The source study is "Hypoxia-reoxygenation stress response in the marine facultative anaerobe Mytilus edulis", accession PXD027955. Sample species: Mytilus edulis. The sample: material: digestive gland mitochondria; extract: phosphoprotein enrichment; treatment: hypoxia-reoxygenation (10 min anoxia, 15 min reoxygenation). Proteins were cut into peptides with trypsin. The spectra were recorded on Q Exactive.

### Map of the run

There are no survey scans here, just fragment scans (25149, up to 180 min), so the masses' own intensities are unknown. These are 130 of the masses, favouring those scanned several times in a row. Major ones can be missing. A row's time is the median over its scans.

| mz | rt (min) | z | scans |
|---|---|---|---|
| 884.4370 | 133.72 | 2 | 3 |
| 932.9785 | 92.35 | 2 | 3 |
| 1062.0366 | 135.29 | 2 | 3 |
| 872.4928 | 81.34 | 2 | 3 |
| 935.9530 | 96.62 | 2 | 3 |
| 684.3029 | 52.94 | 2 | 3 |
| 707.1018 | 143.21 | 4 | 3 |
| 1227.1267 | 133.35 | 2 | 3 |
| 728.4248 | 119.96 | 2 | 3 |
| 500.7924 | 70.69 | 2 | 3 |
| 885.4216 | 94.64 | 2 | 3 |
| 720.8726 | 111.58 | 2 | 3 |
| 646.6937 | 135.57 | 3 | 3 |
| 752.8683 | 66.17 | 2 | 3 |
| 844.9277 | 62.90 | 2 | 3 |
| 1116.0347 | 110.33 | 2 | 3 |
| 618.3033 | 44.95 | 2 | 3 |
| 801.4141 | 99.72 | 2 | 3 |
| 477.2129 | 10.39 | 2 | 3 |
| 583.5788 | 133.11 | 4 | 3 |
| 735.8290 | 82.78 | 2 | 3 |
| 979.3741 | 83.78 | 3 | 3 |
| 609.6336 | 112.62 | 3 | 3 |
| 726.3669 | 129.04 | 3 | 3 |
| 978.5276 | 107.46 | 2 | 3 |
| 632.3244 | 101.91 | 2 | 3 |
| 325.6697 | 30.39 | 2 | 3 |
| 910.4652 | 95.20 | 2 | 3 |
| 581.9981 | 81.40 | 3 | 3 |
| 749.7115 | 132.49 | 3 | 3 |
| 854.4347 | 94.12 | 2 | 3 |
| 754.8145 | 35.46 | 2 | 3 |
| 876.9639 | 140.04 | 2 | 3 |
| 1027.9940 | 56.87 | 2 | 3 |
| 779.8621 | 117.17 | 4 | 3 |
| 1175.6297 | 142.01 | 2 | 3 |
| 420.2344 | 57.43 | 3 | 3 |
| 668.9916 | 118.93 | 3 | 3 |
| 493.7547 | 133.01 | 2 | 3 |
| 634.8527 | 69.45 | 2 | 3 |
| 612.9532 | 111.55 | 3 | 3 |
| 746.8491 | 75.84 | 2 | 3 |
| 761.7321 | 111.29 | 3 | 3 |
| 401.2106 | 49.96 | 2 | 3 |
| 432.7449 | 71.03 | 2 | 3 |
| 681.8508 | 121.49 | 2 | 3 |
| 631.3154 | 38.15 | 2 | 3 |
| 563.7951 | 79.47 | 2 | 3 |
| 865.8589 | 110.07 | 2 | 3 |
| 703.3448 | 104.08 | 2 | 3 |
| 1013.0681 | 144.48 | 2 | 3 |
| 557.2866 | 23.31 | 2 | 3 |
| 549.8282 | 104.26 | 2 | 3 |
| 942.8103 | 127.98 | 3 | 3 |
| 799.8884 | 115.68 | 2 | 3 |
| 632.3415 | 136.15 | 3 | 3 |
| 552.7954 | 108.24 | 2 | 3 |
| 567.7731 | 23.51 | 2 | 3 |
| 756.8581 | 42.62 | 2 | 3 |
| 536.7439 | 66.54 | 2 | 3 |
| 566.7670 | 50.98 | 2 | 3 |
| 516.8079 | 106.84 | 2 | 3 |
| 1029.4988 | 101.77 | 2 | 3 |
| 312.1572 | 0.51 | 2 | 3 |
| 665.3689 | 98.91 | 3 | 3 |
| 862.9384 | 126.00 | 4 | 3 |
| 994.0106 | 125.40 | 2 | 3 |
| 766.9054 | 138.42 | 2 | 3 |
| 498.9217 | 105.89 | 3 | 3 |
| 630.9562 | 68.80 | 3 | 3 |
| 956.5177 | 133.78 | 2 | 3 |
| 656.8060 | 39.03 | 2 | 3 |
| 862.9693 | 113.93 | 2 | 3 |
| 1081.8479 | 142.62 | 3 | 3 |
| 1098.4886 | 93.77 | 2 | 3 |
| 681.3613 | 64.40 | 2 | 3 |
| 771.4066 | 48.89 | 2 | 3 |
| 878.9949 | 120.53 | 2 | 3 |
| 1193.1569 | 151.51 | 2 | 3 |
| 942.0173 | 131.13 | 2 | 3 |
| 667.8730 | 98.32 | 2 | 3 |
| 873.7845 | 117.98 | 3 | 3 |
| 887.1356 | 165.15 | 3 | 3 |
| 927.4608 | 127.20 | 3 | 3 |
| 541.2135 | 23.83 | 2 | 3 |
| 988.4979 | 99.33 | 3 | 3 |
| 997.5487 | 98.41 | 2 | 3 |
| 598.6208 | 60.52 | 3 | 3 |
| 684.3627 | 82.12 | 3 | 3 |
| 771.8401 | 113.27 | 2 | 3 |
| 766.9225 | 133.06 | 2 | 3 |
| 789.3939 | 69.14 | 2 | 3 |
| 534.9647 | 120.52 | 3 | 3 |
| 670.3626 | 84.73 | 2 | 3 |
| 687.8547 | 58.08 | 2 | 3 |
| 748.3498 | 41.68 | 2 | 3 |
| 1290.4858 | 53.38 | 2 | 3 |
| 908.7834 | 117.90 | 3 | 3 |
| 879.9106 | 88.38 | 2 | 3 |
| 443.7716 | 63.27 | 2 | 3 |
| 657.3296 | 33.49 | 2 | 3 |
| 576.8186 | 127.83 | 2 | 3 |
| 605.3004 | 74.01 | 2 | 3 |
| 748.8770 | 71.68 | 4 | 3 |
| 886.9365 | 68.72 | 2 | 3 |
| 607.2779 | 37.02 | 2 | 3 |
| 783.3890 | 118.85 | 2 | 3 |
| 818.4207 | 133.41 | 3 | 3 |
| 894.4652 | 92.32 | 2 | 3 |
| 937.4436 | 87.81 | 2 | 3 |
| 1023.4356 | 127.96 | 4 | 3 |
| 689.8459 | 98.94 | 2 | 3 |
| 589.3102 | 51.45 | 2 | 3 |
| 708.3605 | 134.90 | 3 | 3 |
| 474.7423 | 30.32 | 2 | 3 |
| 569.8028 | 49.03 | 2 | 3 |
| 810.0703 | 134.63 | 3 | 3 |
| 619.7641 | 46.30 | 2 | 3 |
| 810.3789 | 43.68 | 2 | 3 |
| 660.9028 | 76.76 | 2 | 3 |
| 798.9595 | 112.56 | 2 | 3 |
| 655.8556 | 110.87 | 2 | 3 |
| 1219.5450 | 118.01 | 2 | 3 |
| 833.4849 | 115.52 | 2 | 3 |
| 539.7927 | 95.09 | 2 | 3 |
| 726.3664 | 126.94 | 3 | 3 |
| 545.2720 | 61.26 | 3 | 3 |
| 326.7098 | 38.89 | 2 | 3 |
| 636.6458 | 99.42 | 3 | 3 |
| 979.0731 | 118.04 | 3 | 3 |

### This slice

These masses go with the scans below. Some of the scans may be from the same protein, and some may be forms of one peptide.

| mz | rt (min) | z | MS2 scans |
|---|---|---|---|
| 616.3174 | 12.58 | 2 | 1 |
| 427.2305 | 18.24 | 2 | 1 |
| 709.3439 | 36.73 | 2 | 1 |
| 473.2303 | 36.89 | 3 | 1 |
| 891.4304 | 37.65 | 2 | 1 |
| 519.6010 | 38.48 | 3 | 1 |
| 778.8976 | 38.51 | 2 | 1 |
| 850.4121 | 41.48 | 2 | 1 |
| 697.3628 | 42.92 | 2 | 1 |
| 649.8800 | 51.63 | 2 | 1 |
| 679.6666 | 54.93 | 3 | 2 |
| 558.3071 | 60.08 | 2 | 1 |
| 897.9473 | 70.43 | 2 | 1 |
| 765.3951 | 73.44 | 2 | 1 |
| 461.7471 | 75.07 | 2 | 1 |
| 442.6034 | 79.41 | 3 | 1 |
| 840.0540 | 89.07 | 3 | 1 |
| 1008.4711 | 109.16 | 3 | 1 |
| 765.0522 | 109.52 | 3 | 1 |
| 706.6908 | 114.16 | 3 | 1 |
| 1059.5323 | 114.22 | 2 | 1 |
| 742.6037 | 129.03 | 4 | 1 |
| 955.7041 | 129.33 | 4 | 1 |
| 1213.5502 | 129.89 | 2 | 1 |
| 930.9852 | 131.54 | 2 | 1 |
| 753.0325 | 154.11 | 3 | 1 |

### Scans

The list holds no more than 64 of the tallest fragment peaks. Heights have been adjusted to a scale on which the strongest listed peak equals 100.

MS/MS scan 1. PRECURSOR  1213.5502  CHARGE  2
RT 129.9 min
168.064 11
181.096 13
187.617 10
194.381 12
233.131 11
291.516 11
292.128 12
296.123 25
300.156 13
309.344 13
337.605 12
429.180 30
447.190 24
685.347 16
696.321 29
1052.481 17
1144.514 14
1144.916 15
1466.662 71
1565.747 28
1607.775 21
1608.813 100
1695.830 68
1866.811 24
Top hit: EGIM(ox)IGEDVGEDLEQVEEYQK
P(correct): 0.90
Source protein: SPTA (MEDL_68691, A0A8S3VJJ1)
Interpreted peaks: b3 300.156, b4-18 429.180, b4 447.190, y5 696.321, y8 1052.481, y12 1466.662, y13 1565.747, y16 1866.811

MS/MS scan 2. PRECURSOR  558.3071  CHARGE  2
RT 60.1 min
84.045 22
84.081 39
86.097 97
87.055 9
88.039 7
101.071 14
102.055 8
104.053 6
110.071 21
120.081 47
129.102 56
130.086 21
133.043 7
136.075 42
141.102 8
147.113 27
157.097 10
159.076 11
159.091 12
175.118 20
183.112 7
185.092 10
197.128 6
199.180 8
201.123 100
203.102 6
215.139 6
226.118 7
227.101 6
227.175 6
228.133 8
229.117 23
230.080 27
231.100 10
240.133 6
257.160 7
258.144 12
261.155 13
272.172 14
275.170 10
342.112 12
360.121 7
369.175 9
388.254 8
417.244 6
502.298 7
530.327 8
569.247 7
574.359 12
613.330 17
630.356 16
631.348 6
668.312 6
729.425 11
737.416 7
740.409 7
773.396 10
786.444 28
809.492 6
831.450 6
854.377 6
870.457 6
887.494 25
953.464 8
Top hit: DLTGVQNLQK
P(correct): 0.99
Source protein: SPTA (MEDL_68691, A0A8S3VJJ1)
Interpreted peaks: imm. Q-17 84.045, imm. K-17 84.081, imm. L/I 86.097, imm. N 87.055, a1 88.039, imm. Q 101.071, y1-18 129.102, y1-17 130.086, y1 147.113, internal GV 157.097, internal TG 159.076, internal LT-18 197.128, a2 201.123, internal LT 215.139, internal VQ 228.133, b2 229.117, y2-18 257.160, y2-17 258.144, y2 275.170, b4-18 369.175, y3 388.254, y4 502.298, y5-17 613.330, y5 630.356, y6 729.425, y7 786.444, y8-17 870.457, y8 887.494

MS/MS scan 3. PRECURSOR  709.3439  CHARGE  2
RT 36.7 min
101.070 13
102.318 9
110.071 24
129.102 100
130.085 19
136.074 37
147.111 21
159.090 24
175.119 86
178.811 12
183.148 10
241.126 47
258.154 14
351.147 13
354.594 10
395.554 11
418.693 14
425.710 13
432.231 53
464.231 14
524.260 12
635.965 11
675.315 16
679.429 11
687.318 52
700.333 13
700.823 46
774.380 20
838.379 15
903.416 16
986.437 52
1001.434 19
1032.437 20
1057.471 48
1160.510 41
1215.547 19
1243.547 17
Top hit: TRQEEVNEAWR
P(correct): 0.99
Source protein: SPTA (MEDL_68691, A0A8S3VJJ1)
Interpreted peaks: imm. Q 101.070, imm. W 159.090, y1 175.119, b2-17 241.126, b2 258.154, y3 432.231, y5 675.315, parent-18^2 700.333, parent-17^2 700.823, y6 774.380, y7 903.416, b8 986.437, b9 1057.471, y9 1160.510, b10 1243.547

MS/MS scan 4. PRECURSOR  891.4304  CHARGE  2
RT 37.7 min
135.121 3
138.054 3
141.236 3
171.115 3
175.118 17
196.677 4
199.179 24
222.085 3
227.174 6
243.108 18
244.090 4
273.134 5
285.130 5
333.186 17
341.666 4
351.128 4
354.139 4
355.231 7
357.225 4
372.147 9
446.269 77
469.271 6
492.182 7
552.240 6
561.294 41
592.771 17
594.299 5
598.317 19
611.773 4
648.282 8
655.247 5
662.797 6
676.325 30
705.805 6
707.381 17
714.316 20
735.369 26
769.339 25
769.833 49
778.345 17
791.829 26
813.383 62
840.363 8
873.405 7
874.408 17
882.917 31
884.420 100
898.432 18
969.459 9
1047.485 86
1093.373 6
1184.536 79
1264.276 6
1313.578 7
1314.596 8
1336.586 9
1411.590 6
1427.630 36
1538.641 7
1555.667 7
Top hit: LIQNEHYAHDDIASR
P(correct): 0.99
Source protein: SPTA (MEDL_68691, A0A8S3VJJ1)
Interpreted peaks: y1 175.118, a2 199.179, b2 227.174, internal QN 243.108, internal NE 244.090, y3 333.186, internal QNE-18 354.139, b3 355.231, internal QNE 372.147, y4 446.269, b4 469.271, y5 561.294, y10^2 592.771, b5 598.317, y11-18^2 648.282, y6 676.325, y12-17^2 705.805, a6 707.381, y12^2 714.316, b6 735.369, y13-18^2 769.339, y13-17^2 769.833, y13^2 778.345, y7 813.383, parent-17^2 882.917, y8 884.420, b7 898.432, b8 969.459, y9 1047.485, y10 1184.536, y11 1313.578, b11 1336.586, y12 1427.630, y13-17 1538.641, y13 1555.667

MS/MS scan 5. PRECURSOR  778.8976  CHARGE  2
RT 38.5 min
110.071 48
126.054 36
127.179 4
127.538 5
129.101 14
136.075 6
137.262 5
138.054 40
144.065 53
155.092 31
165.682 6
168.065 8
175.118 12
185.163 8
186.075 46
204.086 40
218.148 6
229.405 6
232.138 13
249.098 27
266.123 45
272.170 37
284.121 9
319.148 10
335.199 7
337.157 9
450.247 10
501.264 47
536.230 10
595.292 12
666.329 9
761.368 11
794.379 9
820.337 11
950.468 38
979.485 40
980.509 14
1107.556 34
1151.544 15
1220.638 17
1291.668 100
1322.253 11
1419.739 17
Top hit: HQALQAELAGHEPR
P(correct): 0.99
Source protein: SPTA (MEDL_68691, A0A8S3VJJ1)
Interpreted peaks: imm. H 110.071, y1 175.118, b2-17 249.098, b2 266.123, y2 272.170, b3-18 319.148, b3 337.157, b4 450.247, b10-18^2 501.264, y5 595.292, y6 666.329, b7-17 761.368, y9 979.485, y10 1107.556, y11 1220.638, y12 1291.668, y13 1419.739

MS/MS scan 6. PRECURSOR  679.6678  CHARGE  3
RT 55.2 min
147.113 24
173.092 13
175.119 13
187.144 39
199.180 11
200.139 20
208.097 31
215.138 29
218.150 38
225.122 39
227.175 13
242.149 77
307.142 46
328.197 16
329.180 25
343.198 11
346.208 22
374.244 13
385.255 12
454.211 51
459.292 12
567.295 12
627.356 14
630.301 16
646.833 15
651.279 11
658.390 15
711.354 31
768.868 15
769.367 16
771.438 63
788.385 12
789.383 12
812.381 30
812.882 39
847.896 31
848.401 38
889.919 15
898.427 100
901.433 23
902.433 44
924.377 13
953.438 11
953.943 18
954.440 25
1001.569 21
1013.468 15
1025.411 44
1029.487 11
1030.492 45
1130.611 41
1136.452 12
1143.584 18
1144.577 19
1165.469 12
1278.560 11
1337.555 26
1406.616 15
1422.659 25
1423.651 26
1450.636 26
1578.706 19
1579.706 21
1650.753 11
Top hit: LQTASDESYRDPTNLQAK
P(correct): 0.99
Source protein: SPTA (MEDL_68691, A0A8S3VJJ1)
Interpreted peaks: y1 147.113, y2-18 200.139, y2 218.150, b2-17 225.122, b2 242.149, y3-18 328.197, y3-17 329.180, b3 343.198, y3 346.208, y4 459.292, y11^2 646.833, y12^2 711.354, y13^2 768.868, y13^2+i 769.367, y7 771.438, y14^2 812.381, y14^2+i 812.882, y15^2 847.896, y15^2+i 848.401, y16-17^2 889.919, y16^2 898.427, y17-17^2 953.943, y17-17^2+i 954.440, b14 1578.706, b14+i 1579.706

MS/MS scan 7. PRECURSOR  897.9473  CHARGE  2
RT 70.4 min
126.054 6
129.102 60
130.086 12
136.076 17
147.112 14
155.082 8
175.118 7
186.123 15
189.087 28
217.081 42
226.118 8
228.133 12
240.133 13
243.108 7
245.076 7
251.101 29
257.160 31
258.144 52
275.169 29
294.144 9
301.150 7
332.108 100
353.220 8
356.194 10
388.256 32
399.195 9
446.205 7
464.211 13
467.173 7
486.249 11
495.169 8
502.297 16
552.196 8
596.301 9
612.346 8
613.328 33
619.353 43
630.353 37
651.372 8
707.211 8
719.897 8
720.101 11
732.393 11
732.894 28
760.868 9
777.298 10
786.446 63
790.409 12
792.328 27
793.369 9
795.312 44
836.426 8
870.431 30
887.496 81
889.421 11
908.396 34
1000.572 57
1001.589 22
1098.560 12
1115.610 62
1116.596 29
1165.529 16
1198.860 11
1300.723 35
Relative to scan 2, this peptide measures about 679.28 Da heavier. Shared peaks include scan 2's y1, y2, y3, y4, y5, y7 and y8. Moved by the same mass: that scan's b2 to 908.396 (b8 here).
Top hit: SEDYGKDLTGVQNLQK
P(correct): 0.99
Source protein: SPTA (MEDL_68691, A0A8S3VJJ1)
Interpreted peaks: y1-18 129.102, y1-17 130.086, imm. Y 136.076, y1 147.112, internal GK 186.123, a2 189.087, b2 217.081, internal VQ 228.133, internal QN 243.108, internal ED 245.076, y2-18 257.160, y2-17 258.144, y2 275.169, internal GKD 301.150, b3 332.108, internal QNL 356.194, y3 388.256, internal GVQN 399.195, internal DYGK 464.211, a4 467.173, b4 495.169, y4 502.297, b5 552.196, y5-17 613.328, y5 630.353, y13^2 732.393, b14^2 760.868, b7-18 777.298, y7 786.446, b7 795.312, y8 887.496, parent-17^2 889.421, b8 908.396, y9 1000.572, y10-17 1098.560, y10 1115.610, b11 1165.529, y12 1300.723

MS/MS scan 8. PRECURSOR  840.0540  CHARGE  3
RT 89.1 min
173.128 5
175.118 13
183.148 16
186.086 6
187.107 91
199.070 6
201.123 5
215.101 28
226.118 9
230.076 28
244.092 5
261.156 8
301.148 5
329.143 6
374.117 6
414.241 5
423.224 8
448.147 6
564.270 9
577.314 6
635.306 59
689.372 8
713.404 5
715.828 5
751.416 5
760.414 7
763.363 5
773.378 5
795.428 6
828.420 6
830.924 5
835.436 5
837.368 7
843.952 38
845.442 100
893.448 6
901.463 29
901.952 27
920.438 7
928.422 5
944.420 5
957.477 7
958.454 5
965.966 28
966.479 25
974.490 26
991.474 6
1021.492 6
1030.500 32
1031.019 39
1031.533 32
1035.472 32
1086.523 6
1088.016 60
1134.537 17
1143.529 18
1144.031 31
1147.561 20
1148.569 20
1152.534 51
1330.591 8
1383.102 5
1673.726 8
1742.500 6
Top hit: DVEDEEDWIREKEPIASSTNR
P(correct): 0.90
Source protein: SPTA (MEDL_68691, A0A8S3VJJ1)
Interpreted peaks: y1 175.118, a2 187.107, b2 215.101, internal EDE 374.117, internal REK 414.241, y8^2 423.224, y5 564.270, y6 635.306, y8-17 828.420, y14-17^2 835.436, b13^2 837.368, y14^2 843.952, y8 845.442, y15^2 901.463, y9-17 957.477, y16^2 965.966, y9 974.490, y17^2 1030.500, y18^2 1088.016, y19-18^2 1143.529, y19-17^2 1144.031, y19^2 1152.534, b13 1673.726

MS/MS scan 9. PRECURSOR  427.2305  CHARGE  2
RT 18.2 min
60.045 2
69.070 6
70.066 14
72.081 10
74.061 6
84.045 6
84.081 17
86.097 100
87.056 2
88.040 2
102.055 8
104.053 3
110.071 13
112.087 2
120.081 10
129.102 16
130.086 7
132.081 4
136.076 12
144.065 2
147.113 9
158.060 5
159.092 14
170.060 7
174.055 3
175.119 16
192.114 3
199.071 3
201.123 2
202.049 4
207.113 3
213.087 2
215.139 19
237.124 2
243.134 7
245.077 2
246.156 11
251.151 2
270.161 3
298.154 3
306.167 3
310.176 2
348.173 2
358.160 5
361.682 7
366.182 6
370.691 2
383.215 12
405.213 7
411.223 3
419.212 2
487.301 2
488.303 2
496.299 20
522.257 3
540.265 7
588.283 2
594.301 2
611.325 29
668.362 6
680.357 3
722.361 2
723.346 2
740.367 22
Top hit: IEDLHAR
P(correct): 0.98
Source protein: SPTA (MEDL_68691, A0A8S3VJJ1)
Interpreted peaks: imm. E-18 84.045, imm. L/I 86.097, imm. D 88.040, imm. E 102.055, imm. H 110.071, imm. R-17 112.087, y1 175.119, a2 215.139, b2 243.134, internal ED 245.077, y2 246.156, internal LH 251.151, y5^2 306.167, b3 358.160, y6-18^2 361.682, y6^2 370.691, y3 383.215, y4 496.299, y5-17 594.301, y5 611.325, y6-18 722.361, y6-17 723.346, y6 740.367

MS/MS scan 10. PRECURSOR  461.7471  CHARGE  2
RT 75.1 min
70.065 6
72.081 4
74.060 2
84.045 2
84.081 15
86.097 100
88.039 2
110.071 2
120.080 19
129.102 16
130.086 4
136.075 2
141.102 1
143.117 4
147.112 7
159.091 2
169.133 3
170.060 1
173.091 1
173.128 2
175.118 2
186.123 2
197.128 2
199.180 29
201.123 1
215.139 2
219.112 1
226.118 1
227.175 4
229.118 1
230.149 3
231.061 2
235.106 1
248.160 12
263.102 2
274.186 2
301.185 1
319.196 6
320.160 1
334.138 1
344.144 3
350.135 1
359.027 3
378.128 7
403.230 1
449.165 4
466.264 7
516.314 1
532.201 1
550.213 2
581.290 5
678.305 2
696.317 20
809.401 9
Top hit: LLDDFATK
P(correct): 0.99
Source protein: SPTA (MEDL_68691, A0A8S3VJJ1)
Interpreted peaks: imm. T 74.060, imm. K-17 84.081, imm. L/I 86.097, imm. D 88.039, imm. F 120.080, y1-18 129.102, y1-17 130.086, y1 147.112, internal AT 173.091, a2 199.180, internal LD-28 201.123, internal FA 219.112, b2 227.175, internal LD 229.118, y2-18 230.149, internal DD 231.061, internal DF-28 235.106, y2 248.160, internal DF 263.102, y3-18 301.185, y3 319.196, internal FAT 320.160, internal DFA 334.138, internal LDD 344.144, internal DDF 378.128, internal DDFA 449.165, y4 466.264, y5 581.290, y6-18 678.305, y6 696.317, y7 809.401

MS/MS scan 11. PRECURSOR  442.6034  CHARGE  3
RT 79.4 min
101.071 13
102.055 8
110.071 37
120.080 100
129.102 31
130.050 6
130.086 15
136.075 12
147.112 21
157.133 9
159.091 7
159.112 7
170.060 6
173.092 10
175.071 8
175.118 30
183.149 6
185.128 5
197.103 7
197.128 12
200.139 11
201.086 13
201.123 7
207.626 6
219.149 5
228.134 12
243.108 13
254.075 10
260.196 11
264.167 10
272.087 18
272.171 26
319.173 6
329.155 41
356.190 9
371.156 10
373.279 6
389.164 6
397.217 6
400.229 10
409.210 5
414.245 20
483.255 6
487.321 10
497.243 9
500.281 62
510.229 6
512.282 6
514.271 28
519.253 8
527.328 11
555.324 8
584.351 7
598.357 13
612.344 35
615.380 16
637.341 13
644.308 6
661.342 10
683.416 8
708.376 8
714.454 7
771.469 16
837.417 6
Top hit: GRDLIGVQNLIK
P(correct): 0.99
Source protein: SPTA (MEDL_68691, A0A8S3VJJ1)
Interpreted peaks: imm. Q 101.071, y1-18 129.102, y1-17 130.086, y1 147.112, b2-17 197.103, y2 260.196, b3 329.155, internal QNL 356.190, y3 373.279, y4 487.321, a5 527.328, b5 555.324, a6 584.351, y5-17 598.357, b6 612.344, y5 615.380, y6 714.454, y7 771.469

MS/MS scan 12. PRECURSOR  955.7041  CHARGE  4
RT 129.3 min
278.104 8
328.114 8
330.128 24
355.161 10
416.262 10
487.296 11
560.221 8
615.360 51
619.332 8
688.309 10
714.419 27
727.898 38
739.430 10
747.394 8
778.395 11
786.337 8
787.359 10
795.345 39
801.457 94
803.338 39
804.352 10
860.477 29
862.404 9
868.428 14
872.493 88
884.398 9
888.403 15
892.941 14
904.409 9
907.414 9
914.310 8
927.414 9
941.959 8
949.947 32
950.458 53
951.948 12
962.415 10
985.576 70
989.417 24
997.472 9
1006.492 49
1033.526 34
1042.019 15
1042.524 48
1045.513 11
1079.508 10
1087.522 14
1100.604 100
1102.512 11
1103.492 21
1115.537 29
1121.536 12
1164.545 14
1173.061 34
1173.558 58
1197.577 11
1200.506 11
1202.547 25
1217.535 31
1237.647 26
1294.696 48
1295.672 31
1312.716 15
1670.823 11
Top hit: DVDETKDWIDEKDFALNNDNFGHDLASVQALQR picked at isotope +1
P(correct): 0.99
Source protein: SPTA (MEDL_68691, A0A8S3VJJ1)
Interpreted peaks: b3 330.128, y3 416.262, y4 487.296, b5 560.221, y5 615.360, y11^2 619.332, b6 688.309, y6 714.419, y14^2 778.395, b13-18^2 786.337, b13^2 795.345, y7 801.457, b7 803.338, y8 872.493, y16^2 892.941, b15^2 904.409, y17^2 949.947, b16-18^2 951.948, y9 985.576, b8 989.417, y18^2 1006.492, y19-17^2 1033.526, y19^2 1042.019, y19^2+i 1042.524, y10 1100.604, b9 1102.512, y20^2 1115.537, y21-17^2 1164.545, y21^2 1173.061, y21^2+i 1173.558, b10-17 1200.506, b10 1217.535, y11 1237.647, y12 1294.696, y15 1670.823

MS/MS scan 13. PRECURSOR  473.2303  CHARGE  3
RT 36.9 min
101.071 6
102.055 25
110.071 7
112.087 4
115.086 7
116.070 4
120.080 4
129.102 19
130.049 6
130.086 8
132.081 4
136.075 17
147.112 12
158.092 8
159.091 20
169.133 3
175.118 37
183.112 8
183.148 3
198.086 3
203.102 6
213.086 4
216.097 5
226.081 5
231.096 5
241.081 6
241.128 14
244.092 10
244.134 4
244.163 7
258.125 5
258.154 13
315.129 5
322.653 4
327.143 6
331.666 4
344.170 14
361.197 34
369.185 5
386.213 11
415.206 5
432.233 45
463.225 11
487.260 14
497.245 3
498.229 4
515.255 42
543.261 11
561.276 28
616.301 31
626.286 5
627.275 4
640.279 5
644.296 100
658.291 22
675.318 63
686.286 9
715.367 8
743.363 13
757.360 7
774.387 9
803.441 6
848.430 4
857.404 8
Same neutral mass as scan 3, at another charge and at about the same time. The peaks in common include scan 3's b2, y1, y3, y5 and y6.
Top hit: TRQEEVNEAWR
P(correct): 0.99
Source protein: SPTA (MEDL_68691, A0A8S3VJJ1)
Interpreted peaks: imm. Q 101.071, imm. E 102.055, imm. R-17 112.087, y1-17 158.092, imm. W 159.091, y1 175.118, internal NE-28 216.097, internal NE-18 226.081, b2-17 241.128, internal NE 244.092, internal AW 258.125, b2 258.154, internal NEA 315.129, b5^2 322.653, y2-17 344.170, y2 361.197, b3-17 369.185, b3 386.213, y3-17 415.206, y3 432.233, a4 487.260, b4-18 497.245, b4-17 498.229, b4 515.255, y4-18 543.261, y4 561.276, a5 616.301, b5-18 626.286, b5-17 627.275, b5 644.296, y5-17 658.291, y5 675.318, a6 715.367, b6 743.363, y6-17 757.360, y6 774.387, b7 857.404

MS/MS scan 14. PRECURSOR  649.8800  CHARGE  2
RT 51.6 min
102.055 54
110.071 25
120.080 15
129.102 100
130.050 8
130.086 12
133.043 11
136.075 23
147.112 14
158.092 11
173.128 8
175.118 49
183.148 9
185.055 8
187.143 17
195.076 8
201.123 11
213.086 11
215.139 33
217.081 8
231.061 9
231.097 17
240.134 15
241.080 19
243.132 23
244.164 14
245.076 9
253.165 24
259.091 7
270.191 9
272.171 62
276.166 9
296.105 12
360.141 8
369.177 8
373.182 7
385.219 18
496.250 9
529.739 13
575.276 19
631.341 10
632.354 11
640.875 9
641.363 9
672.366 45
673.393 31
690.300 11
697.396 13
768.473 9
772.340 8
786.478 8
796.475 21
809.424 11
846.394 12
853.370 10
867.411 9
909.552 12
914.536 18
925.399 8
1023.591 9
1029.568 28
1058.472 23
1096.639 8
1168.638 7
Top hit: IRDQIAVLNTR
P(correct): 0.99
Source protein: SPTA (MEDL_68691, A0A8S3VJJ1)
Interpreted peaks: y1-17 158.092, y1 175.118, b2-17 253.165, b2 270.191, y2 276.166, y3-17 373.182, b3 385.219, b4-17 496.250, parent-18^2 640.875, parent-17^2 641.363, y6 673.393, b6 697.396, y7-18 768.473, y7 786.478, b7 796.475, b8 909.552, y8 914.536, b9 1023.591, y9 1029.568, y10-17 1168.638

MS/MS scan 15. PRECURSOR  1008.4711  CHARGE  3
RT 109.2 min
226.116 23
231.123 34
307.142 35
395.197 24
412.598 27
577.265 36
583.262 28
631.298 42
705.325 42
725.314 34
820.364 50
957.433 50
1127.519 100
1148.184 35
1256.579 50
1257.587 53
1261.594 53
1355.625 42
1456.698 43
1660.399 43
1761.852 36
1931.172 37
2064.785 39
Top hit: KHEAFFSDLDAYGSVVEGLHDQAQAC(cam)K picked at isotope +1
P(correct): 0.90
Source protein: SPTA (MEDL_68691, A0A8S3VJJ1)
Interpreted peaks: y2 307.142, b3 395.197, y5 577.265, b11^2 631.298, y6 705.325, y7 820.364, y8 957.433, y10 1127.519, y11 1256.579, y11+i 1257.587, b11 1261.594, y12 1355.625, y16 1761.852

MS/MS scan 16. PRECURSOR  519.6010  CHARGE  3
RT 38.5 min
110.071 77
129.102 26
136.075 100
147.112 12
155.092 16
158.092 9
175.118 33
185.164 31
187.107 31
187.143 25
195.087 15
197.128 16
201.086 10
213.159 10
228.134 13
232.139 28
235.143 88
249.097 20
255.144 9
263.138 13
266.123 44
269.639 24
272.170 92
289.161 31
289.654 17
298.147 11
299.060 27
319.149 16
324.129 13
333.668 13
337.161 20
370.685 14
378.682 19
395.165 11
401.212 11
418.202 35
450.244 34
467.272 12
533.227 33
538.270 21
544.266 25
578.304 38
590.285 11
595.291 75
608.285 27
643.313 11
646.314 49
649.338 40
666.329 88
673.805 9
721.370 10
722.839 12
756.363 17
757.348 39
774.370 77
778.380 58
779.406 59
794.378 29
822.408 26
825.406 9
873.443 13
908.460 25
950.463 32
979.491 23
The same neutral mass as scan 5, in a different charge state and at about the same time. The peaks in common include scan 5's b2, b3, b4, y1, y2, y5, y6 and y9.
Top hit: HQALQAELAGHEPR
P(correct): 0.99
Source protein: SPTA (MEDL_68691, A0A8S3VJJ1)
Interpreted peaks: imm. H 110.071, y1-17 158.092, y1 175.118, internal GH 195.087, internal AE 201.086, b2-17 249.097, y2-17 255.144, b2 266.123, y4^2 269.639, y2 272.170, b5^2 289.654, y5^2 298.147, b3-18 319.149, internal GHE 324.129, y6^2 333.668, b3 337.161, internal AGHE 395.165, y3 401.212, b4 450.244, y4 538.270, b5 578.304, y5 595.291, b12^2 643.313, b6 649.338, y6 666.329, b7 778.380, y7 779.406, y8 908.460, y9 979.491

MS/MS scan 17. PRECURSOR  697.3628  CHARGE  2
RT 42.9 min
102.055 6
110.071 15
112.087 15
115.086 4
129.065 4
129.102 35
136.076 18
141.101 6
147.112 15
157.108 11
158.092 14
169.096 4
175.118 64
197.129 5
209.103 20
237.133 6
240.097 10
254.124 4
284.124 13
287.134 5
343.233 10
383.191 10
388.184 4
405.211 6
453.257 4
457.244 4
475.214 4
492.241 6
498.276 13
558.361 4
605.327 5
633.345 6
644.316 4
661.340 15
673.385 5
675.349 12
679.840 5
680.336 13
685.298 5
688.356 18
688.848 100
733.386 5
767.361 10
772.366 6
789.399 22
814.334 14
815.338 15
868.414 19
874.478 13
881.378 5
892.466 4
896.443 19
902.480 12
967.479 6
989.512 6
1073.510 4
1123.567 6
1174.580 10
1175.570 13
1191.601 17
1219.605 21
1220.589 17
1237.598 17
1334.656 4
Top hit: RNNLYQLSTER
P(correct): 0.99
Source protein: SPTA (MEDL_68691, A0A8S3VJJ1)
Interpreted peaks: imm. E 102.055, imm. R-17 112.087, imm. Y 136.076, y1-18 157.108, y1-17 158.092, y1 175.118, b2-17 254.124, y2-17 287.134, y3-17 388.184, y3 405.211, y4-17 475.214, y4 492.241, b4 498.276, y5 605.327, a5 633.345, b5-17 644.316, b5 661.340, parent-18^2 688.356, parent-17^2 688.848, y6 733.386, b6-17 772.366, b6 789.399, y7 896.443, b7 902.480, b8 989.512, y9 1123.567, a10 1191.601, b10 1219.605, y10-17 1220.589, y10 1237.598

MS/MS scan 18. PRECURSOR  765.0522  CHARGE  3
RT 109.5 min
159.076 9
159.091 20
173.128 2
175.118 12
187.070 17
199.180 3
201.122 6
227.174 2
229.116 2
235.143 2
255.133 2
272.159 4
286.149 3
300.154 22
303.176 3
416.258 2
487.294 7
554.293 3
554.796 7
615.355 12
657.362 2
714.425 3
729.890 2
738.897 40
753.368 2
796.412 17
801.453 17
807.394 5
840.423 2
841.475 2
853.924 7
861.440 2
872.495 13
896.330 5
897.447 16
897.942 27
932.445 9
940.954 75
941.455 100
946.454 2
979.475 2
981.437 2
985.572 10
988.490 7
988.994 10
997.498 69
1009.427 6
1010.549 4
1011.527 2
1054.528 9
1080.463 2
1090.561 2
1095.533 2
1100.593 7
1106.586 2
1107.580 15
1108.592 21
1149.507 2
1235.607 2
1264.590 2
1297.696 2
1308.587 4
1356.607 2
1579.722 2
Top hit: DAILSSDDYGRDLASVQALQR
P(correct): 0.99
Source protein: SPTA (MEDL_68691, A0A8S3VJJ1)
Interpreted peaks: a2 159.076, internal LS-28 173.128, y1 175.118, b2 187.070, internal IL-28 199.180, internal LS 201.122, internal IL 227.174, internal DL 229.116, a3 272.159, y2-17 286.149, b3 300.154, y2 303.176, y3 416.258, y4 487.294, y5 615.355, y12^2 657.362, y6 714.425, y13-18^2 729.890, y13^2 738.897, y14^2 796.412, y7 801.453, y15^2 853.924, y8 872.495, y16^2 897.447, y16^2+i 897.942, y17-17^2 932.445, y17^2 940.954, y17^2+i 941.455, y9 985.572, y18-18^2 988.490, y18-17^2 988.994, y18^2 997.498, y10 1100.593, b12 1308.587, b15 1579.722

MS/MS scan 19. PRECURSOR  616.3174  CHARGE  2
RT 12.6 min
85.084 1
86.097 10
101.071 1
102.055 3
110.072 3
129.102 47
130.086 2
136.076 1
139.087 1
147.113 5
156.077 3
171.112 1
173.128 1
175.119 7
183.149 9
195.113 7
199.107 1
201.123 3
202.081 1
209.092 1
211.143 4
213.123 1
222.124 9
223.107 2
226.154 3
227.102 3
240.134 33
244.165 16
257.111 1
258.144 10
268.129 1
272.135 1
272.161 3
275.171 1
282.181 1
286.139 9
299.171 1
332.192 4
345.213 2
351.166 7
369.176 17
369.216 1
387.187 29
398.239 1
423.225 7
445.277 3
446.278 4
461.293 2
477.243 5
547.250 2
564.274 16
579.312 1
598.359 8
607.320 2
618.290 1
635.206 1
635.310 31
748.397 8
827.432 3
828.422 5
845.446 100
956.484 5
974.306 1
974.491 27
Relative to scan 8, the neutral mass is about 1286.52 Da lighter. Shared peaks include scan 8's y1, y5, y6, y8, y8^2 and y9.
Top hit: EKEPIASSTNR
P(correct): 0.99
Source protein: SPTA (MEDL_68691, A0A8S3VJJ1)
Interpreted peaks: imm. L/I 86.097, a1 102.055, y1 175.119, internal PI-28 183.149, internal EP-28 199.107, internal EP-18 209.092, internal PI 211.143, internal EP 227.102, b2-18 240.134, b2 258.144, y2-17 272.135, internal IAS 272.161, internal PIA 282.181, b3-18 369.176, internal PIAS 369.216, b3 387.187, y8^2 423.225, y4 477.243, y5-17 547.250, y5 564.274, b5-18 579.312, y6-17 618.290, y6 635.310, y7 748.397, y8-18 827.432, y8-17 828.422, y8 845.446, y9-18 956.484, y9 974.491

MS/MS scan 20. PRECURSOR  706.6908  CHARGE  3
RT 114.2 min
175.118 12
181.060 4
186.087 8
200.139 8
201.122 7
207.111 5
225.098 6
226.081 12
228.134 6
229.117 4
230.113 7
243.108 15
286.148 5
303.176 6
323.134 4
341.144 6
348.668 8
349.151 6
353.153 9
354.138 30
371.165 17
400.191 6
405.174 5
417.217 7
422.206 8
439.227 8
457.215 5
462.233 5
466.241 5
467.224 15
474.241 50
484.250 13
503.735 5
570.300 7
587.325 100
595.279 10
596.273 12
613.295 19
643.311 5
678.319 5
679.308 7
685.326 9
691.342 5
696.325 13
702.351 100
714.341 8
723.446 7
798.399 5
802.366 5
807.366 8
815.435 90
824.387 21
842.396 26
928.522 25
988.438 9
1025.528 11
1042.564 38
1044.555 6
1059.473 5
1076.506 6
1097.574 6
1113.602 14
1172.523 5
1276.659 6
Top hit: QNQIETQYANLLDLGNQR
P(correct): 0.99
Source protein: SPTA (MEDL_68691, A0A8S3VJJ1)
Interpreted peaks: y1 175.118, internal AN 186.087, internal NL-28 200.139, internal LD-28 201.122, b2-18 225.098, b2-17 226.081, internal NL 228.134, internal LD 229.117, internal TQ 230.113, b2 243.108, y2-17 286.148, y2 303.176, internal YAN 349.151, b3-18 353.153, b3-17 354.138, b3 371.165, y3-17 400.191, y3 417.217, y4-17 457.215, internal YANL 462.233, b4-18 466.241, b4-17 467.224, y4 474.241, b4 484.250, y5-17 570.300, y5 587.325, b5-18 595.279, b5-17 596.273, b5 613.295, y6-17 685.326, b6-18 696.325, y6 702.351, b6 714.341, y7-17 798.399, y7 815.435, b7-18 824.387, b7 842.396, y8 928.522, b8-17 988.438, y9-17 1025.528, y9 1042.564, b9-17 1059.473, b9 1076.506, y10 1113.602, b10-18 1172.523, y11 1276.659

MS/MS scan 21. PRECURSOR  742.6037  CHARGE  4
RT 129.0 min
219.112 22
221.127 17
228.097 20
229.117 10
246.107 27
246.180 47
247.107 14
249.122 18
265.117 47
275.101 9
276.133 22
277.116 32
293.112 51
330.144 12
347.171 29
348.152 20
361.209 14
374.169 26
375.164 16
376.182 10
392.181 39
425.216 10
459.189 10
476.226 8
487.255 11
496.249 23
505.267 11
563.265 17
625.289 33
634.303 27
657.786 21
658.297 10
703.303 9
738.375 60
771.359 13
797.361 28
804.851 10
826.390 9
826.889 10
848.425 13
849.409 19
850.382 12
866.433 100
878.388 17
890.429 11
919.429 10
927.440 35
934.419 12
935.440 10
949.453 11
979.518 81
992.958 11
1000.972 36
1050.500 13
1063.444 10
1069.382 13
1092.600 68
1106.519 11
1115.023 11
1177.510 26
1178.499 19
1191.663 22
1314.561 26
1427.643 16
Top hit: SGTFQAFEVFGQQLLHNEHYASDDVK
P(correct): 0.99
Source protein: SPTA (MEDL_68691, A0A8S3VJJ1)
Interpreted peaks: b3-18 228.097, b3 246.107, y2 246.180, internal AFE-18 330.144, internal FQA 347.171, internal AFE 348.152, y3 361.209, b4-18 375.164, internal FEV 376.182, y4 476.226, y5 563.265, y6 634.303, y11^2 657.786, y7 797.361, y14-17^2 826.390, y14-17^2+i 826.889, b8-18 850.382, y15-17^2 890.429, y16^2 927.440, y8 934.419, b9-18 949.453, y17^2 1000.972, y18^2 1050.500, y9 1063.444, y19-17^2 1106.519, y19^2 1115.023, y10 1177.510, y11 1314.561, b13 1427.643

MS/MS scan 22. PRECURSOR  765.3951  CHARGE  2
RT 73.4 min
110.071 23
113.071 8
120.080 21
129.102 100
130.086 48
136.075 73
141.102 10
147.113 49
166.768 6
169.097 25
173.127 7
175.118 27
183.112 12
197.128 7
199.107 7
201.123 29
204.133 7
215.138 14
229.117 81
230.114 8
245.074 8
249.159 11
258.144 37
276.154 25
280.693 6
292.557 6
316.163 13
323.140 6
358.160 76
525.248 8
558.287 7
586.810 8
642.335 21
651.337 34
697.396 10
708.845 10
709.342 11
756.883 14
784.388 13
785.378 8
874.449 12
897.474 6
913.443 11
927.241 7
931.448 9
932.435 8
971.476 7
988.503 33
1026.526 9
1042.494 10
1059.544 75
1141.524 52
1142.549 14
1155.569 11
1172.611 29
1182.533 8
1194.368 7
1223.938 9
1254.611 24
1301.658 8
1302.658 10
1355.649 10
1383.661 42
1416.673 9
Top hit: LDELANAREELEK
P(correct): 0.99
Source protein: SPTA (MEDL_68691, A0A8S3VJJ1)
Interpreted peaks: y1-18 129.102, y1-17 130.086, y1 147.113, a2 201.123, b2 229.117, internal DE 245.074, y2-18 258.144, y2 276.154, b3 358.160, y10^2 586.810, y11-18^2 642.335, y11^2 651.337, y12^2 708.845, b7-18 709.342, parent-17^2 756.883, y7 874.449, y8-17 971.476, y8 988.503, y9-17 1042.494, y9 1059.544, b10 1141.524, y10-17 1155.569, y10 1172.611, b11 1254.611, y11 1301.658, y11+i 1302.658, b12 1383.661, y12 1416.673

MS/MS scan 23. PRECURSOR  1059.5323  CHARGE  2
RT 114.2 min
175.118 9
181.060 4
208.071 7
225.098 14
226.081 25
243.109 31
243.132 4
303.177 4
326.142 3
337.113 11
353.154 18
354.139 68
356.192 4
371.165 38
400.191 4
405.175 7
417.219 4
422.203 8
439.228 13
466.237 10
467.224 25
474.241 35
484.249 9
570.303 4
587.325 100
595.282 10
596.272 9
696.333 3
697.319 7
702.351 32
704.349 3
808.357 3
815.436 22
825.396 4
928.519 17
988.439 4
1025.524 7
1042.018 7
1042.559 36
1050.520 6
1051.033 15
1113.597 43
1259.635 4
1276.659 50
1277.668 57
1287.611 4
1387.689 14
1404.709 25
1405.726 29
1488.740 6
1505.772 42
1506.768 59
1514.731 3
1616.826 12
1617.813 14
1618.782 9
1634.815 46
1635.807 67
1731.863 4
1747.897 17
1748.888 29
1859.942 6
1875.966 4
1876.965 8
Same neutral mass as scan 20, in a different charge state and at about the same time. The peaks in common include scan 20's y4, y5, y6, y7, y8, y9, y10 and y11.
Top hit: QNQIETQYANLLDLGNQR
P(correct): 0.99
Source protein: SPTA (MEDL_68691, A0A8S3VJJ1)
Interpreted peaks: y1 175.118, b2-18 225.098, b2-17 226.081, b2 243.109, internal IE 243.132, y2 303.177, b3-18 353.154, b3-17 354.139, internal NQI 356.192, b3 371.165, y3-17 400.191, y3 417.219, b4-18 466.237, b4-17 467.224, y4 474.241, b4 484.249, y5-17 570.303, y5 587.325, b5-18 595.282, b5-17 596.272, b6-18 696.333, b6-17 697.319, y6 702.351, y7 815.436, y8 928.519, b8-17 988.439, y9-17 1025.524, y9 1042.559, parent-18^2 1050.520, y10 1113.597, y11-17 1259.635, y11 1276.659, y11+i 1277.668, y12-17 1387.689, y12 1404.709, y13-17 1488.740, y13 1505.772, y13+i 1506.768, y14 1634.815, y14+i 1635.807, y15 1747.897, y15+i 1748.888, y16 1875.966, y16+i 1876.965

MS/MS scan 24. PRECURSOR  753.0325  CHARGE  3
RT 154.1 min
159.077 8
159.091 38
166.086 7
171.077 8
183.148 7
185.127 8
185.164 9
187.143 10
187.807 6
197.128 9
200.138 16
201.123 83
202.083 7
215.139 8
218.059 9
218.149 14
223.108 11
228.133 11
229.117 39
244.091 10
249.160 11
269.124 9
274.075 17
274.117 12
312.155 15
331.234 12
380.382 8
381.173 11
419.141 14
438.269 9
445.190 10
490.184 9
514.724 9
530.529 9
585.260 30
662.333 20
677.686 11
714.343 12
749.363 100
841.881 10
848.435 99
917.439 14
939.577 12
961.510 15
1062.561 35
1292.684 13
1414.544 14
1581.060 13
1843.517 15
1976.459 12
Top hit: DLTSWINSM(ox)MTLVSSDELAK
P(correct): 0.50
Alternatives: DLTSWINSMM(ox)TLVSSDELAK, probability 0.50
Too few site-determining ions to place the modification firmly.
Source protein: SPTA (MEDL_68691, A0A8S3VJJ1)
Interpreted peaks (top candidate): imm. W 159.091, internal LA 185.127, internal LT-28 187.143, internal LT-18 197.128, y2-18 200.138, a2 201.123, internal NS 202.083, internal LT 215.139, y2 218.149, internal IN 228.133, b2 229.117, internal SW 274.117, b3-18 312.155, y3 331.234, internal SSDE 419.141, internal SDEL 445.190, b5-18 585.260, y6 662.333, y13^2 714.343, y7 749.363, y8 848.435, b8 917.439, y9 961.510, y10 1062.561

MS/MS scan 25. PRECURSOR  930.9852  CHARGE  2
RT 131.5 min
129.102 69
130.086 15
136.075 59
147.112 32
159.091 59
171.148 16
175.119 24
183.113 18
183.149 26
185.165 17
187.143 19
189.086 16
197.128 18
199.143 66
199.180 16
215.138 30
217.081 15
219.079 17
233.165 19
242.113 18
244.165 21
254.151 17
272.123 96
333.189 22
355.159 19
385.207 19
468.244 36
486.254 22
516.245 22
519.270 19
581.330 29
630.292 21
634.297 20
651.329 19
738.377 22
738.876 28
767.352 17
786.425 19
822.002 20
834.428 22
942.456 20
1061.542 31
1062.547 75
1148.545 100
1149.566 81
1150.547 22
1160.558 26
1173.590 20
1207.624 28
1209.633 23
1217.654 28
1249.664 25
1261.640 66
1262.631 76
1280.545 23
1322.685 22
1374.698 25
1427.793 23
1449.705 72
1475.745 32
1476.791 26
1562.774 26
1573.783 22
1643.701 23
Top hit: GDVLTLLNSANKDWWK picked at isotope +1
P(correct): 0.99
Source protein: SPTA (MEDL_68691, A0A8S3VJJ1)
Interpreted peaks: y1-18 129.102, y1-17 130.086, y1 147.112, imm. W 159.091, b3 272.123, y2 333.189, b4 385.207, b5-18 468.244, b5 486.254, y3 519.270, b6-18 581.330, y4 634.297, y12^2 738.377, y12^2+i 738.876, y9 1148.545, b12-17 1209.633, y10 1261.640

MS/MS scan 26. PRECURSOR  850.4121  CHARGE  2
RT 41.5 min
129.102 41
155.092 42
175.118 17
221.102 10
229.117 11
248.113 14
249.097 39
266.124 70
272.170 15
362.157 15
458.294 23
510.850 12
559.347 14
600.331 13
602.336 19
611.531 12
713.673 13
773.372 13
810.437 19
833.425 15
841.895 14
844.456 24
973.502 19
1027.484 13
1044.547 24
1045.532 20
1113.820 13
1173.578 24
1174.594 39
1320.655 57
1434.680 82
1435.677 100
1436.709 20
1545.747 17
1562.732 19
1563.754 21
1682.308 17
Top hit: HQNFEAELEANKNR
P(correct): 0.99
Source protein: SPTA (MEDL_68691, A0A8S3VJJ1)
Interpreted peaks: y1 175.118, b2-18 248.113, b2-17 249.097, b2 266.124, b3-18 362.157, y5 602.336, y13-17^2 773.372, parent-17^2 841.895, y7 844.456, y8 973.502, y9 1044.547, y10 1173.578, y11 1320.655, y12 1434.680, y12+i 1435.677, y13-17 1545.747, y13 1562.732

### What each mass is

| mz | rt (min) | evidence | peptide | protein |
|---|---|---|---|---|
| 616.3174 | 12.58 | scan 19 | EKEPIASSTNR | SPTA (A0A8S3VJJ1) |
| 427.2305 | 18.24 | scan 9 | IEDLHAR | SPTA (A0A8S3VJJ1) |
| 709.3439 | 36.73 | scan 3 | TRQEEVNEAWR | SPTA (A0A8S3VJJ1) |
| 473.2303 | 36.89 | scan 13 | TRQEEVNEAWR | SPTA (A0A8S3VJJ1) |
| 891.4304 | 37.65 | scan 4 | LIQNEHYAHDDIASR | SPTA (A0A8S3VJJ1) |
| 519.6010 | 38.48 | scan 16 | HQALQAELAGHEPR | SPTA (A0A8S3VJJ1) |
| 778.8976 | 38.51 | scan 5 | HQALQAELAGHEPR | SPTA (A0A8S3VJJ1) |
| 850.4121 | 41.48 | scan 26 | HQNFEAELEANKNR | SPTA (A0A8S3VJJ1) |
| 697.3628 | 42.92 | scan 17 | RNNLYQLSTER | SPTA (A0A8S3VJJ1) |
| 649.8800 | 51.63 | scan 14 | IRDQIAVLNTR | SPTA (A0A8S3VJJ1) |
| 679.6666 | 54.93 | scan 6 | LQTASDESYRDPTNLQAK | SPTA (A0A8S3VJJ1) |
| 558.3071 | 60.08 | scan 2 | DLTGVQNLQK | SPTA (A0A8S3VJJ1) |
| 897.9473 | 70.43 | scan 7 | SEDYGKDLTGVQNLQK | SPTA (A0A8S3VJJ1) |
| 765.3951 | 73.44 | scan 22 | LDELANAREELEK | SPTA (A0A8S3VJJ1) |
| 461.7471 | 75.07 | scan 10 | LLDDFATK | SPTA (A0A8S3VJJ1) |
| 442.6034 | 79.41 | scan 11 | GRDLIGVQNLIK | SPTA (A0A8S3VJJ1) |
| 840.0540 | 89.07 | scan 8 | DVEDEEDWIREKEPIASSTNR | SPTA (A0A8S3VJJ1) |
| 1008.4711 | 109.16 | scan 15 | KHEAFFSDLDAYGSVVEGLHDQAQAC(cam)K picked at isotope +1 | SPTA (A0A8S3VJJ1) |
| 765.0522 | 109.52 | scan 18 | DAILSSDDYGRDLASVQALQR | SPTA (A0A8S3VJJ1) |
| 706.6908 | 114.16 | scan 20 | QNQIETQYANLLDLGNQR | SPTA (A0A8S3VJJ1) |
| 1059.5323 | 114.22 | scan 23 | QNQIETQYANLLDLGNQR | SPTA (A0A8S3VJJ1) |
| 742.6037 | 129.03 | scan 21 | SGTFQAFEVFGQQLLHNEHYASDDVK | SPTA (A0A8S3VJJ1) |
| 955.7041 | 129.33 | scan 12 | DVDETKDWIDEKDFALNNDNFGHDLASVQALQR picked at isotope +1 | SPTA (A0A8S3VJJ1) |
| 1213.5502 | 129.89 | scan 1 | EGIM(ox)IGEDVGEDLEQVEEYQK | SPTA (A0A8S3VJJ1) |
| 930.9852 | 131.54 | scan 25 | GDVLTLLNSANKDWWK picked at isotope +1 | SPTA (A0A8S3VJJ1) |
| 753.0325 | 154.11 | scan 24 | DLTSWINSM(ox)MTLVSSDELAK (site uncertain) | SPTA (A0A8S3VJJ1) |

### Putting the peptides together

- Scans 1, 2, 3, 4, 5, 6, 7, 8, 9, 10, 11, 12, 13, 14, 15, 16, 17, 18, 19, 20, 21, 22, 23, 24, 25 and 26: 23 peptides of SPTA (MEDL_68691, A0A8S3VJJ1). These scans cover residues 98-115, 262-272, 309-329, 559-581, 589-599, 648-661, 737-752, 826-858, 860-873, 899-905, 965-991, 1025-1040, 1079-1096, 1124-1144, 1182-1192, 1219-1251, 1313-1332, 1355-1380 and 1383-1395 of its 1787 residues.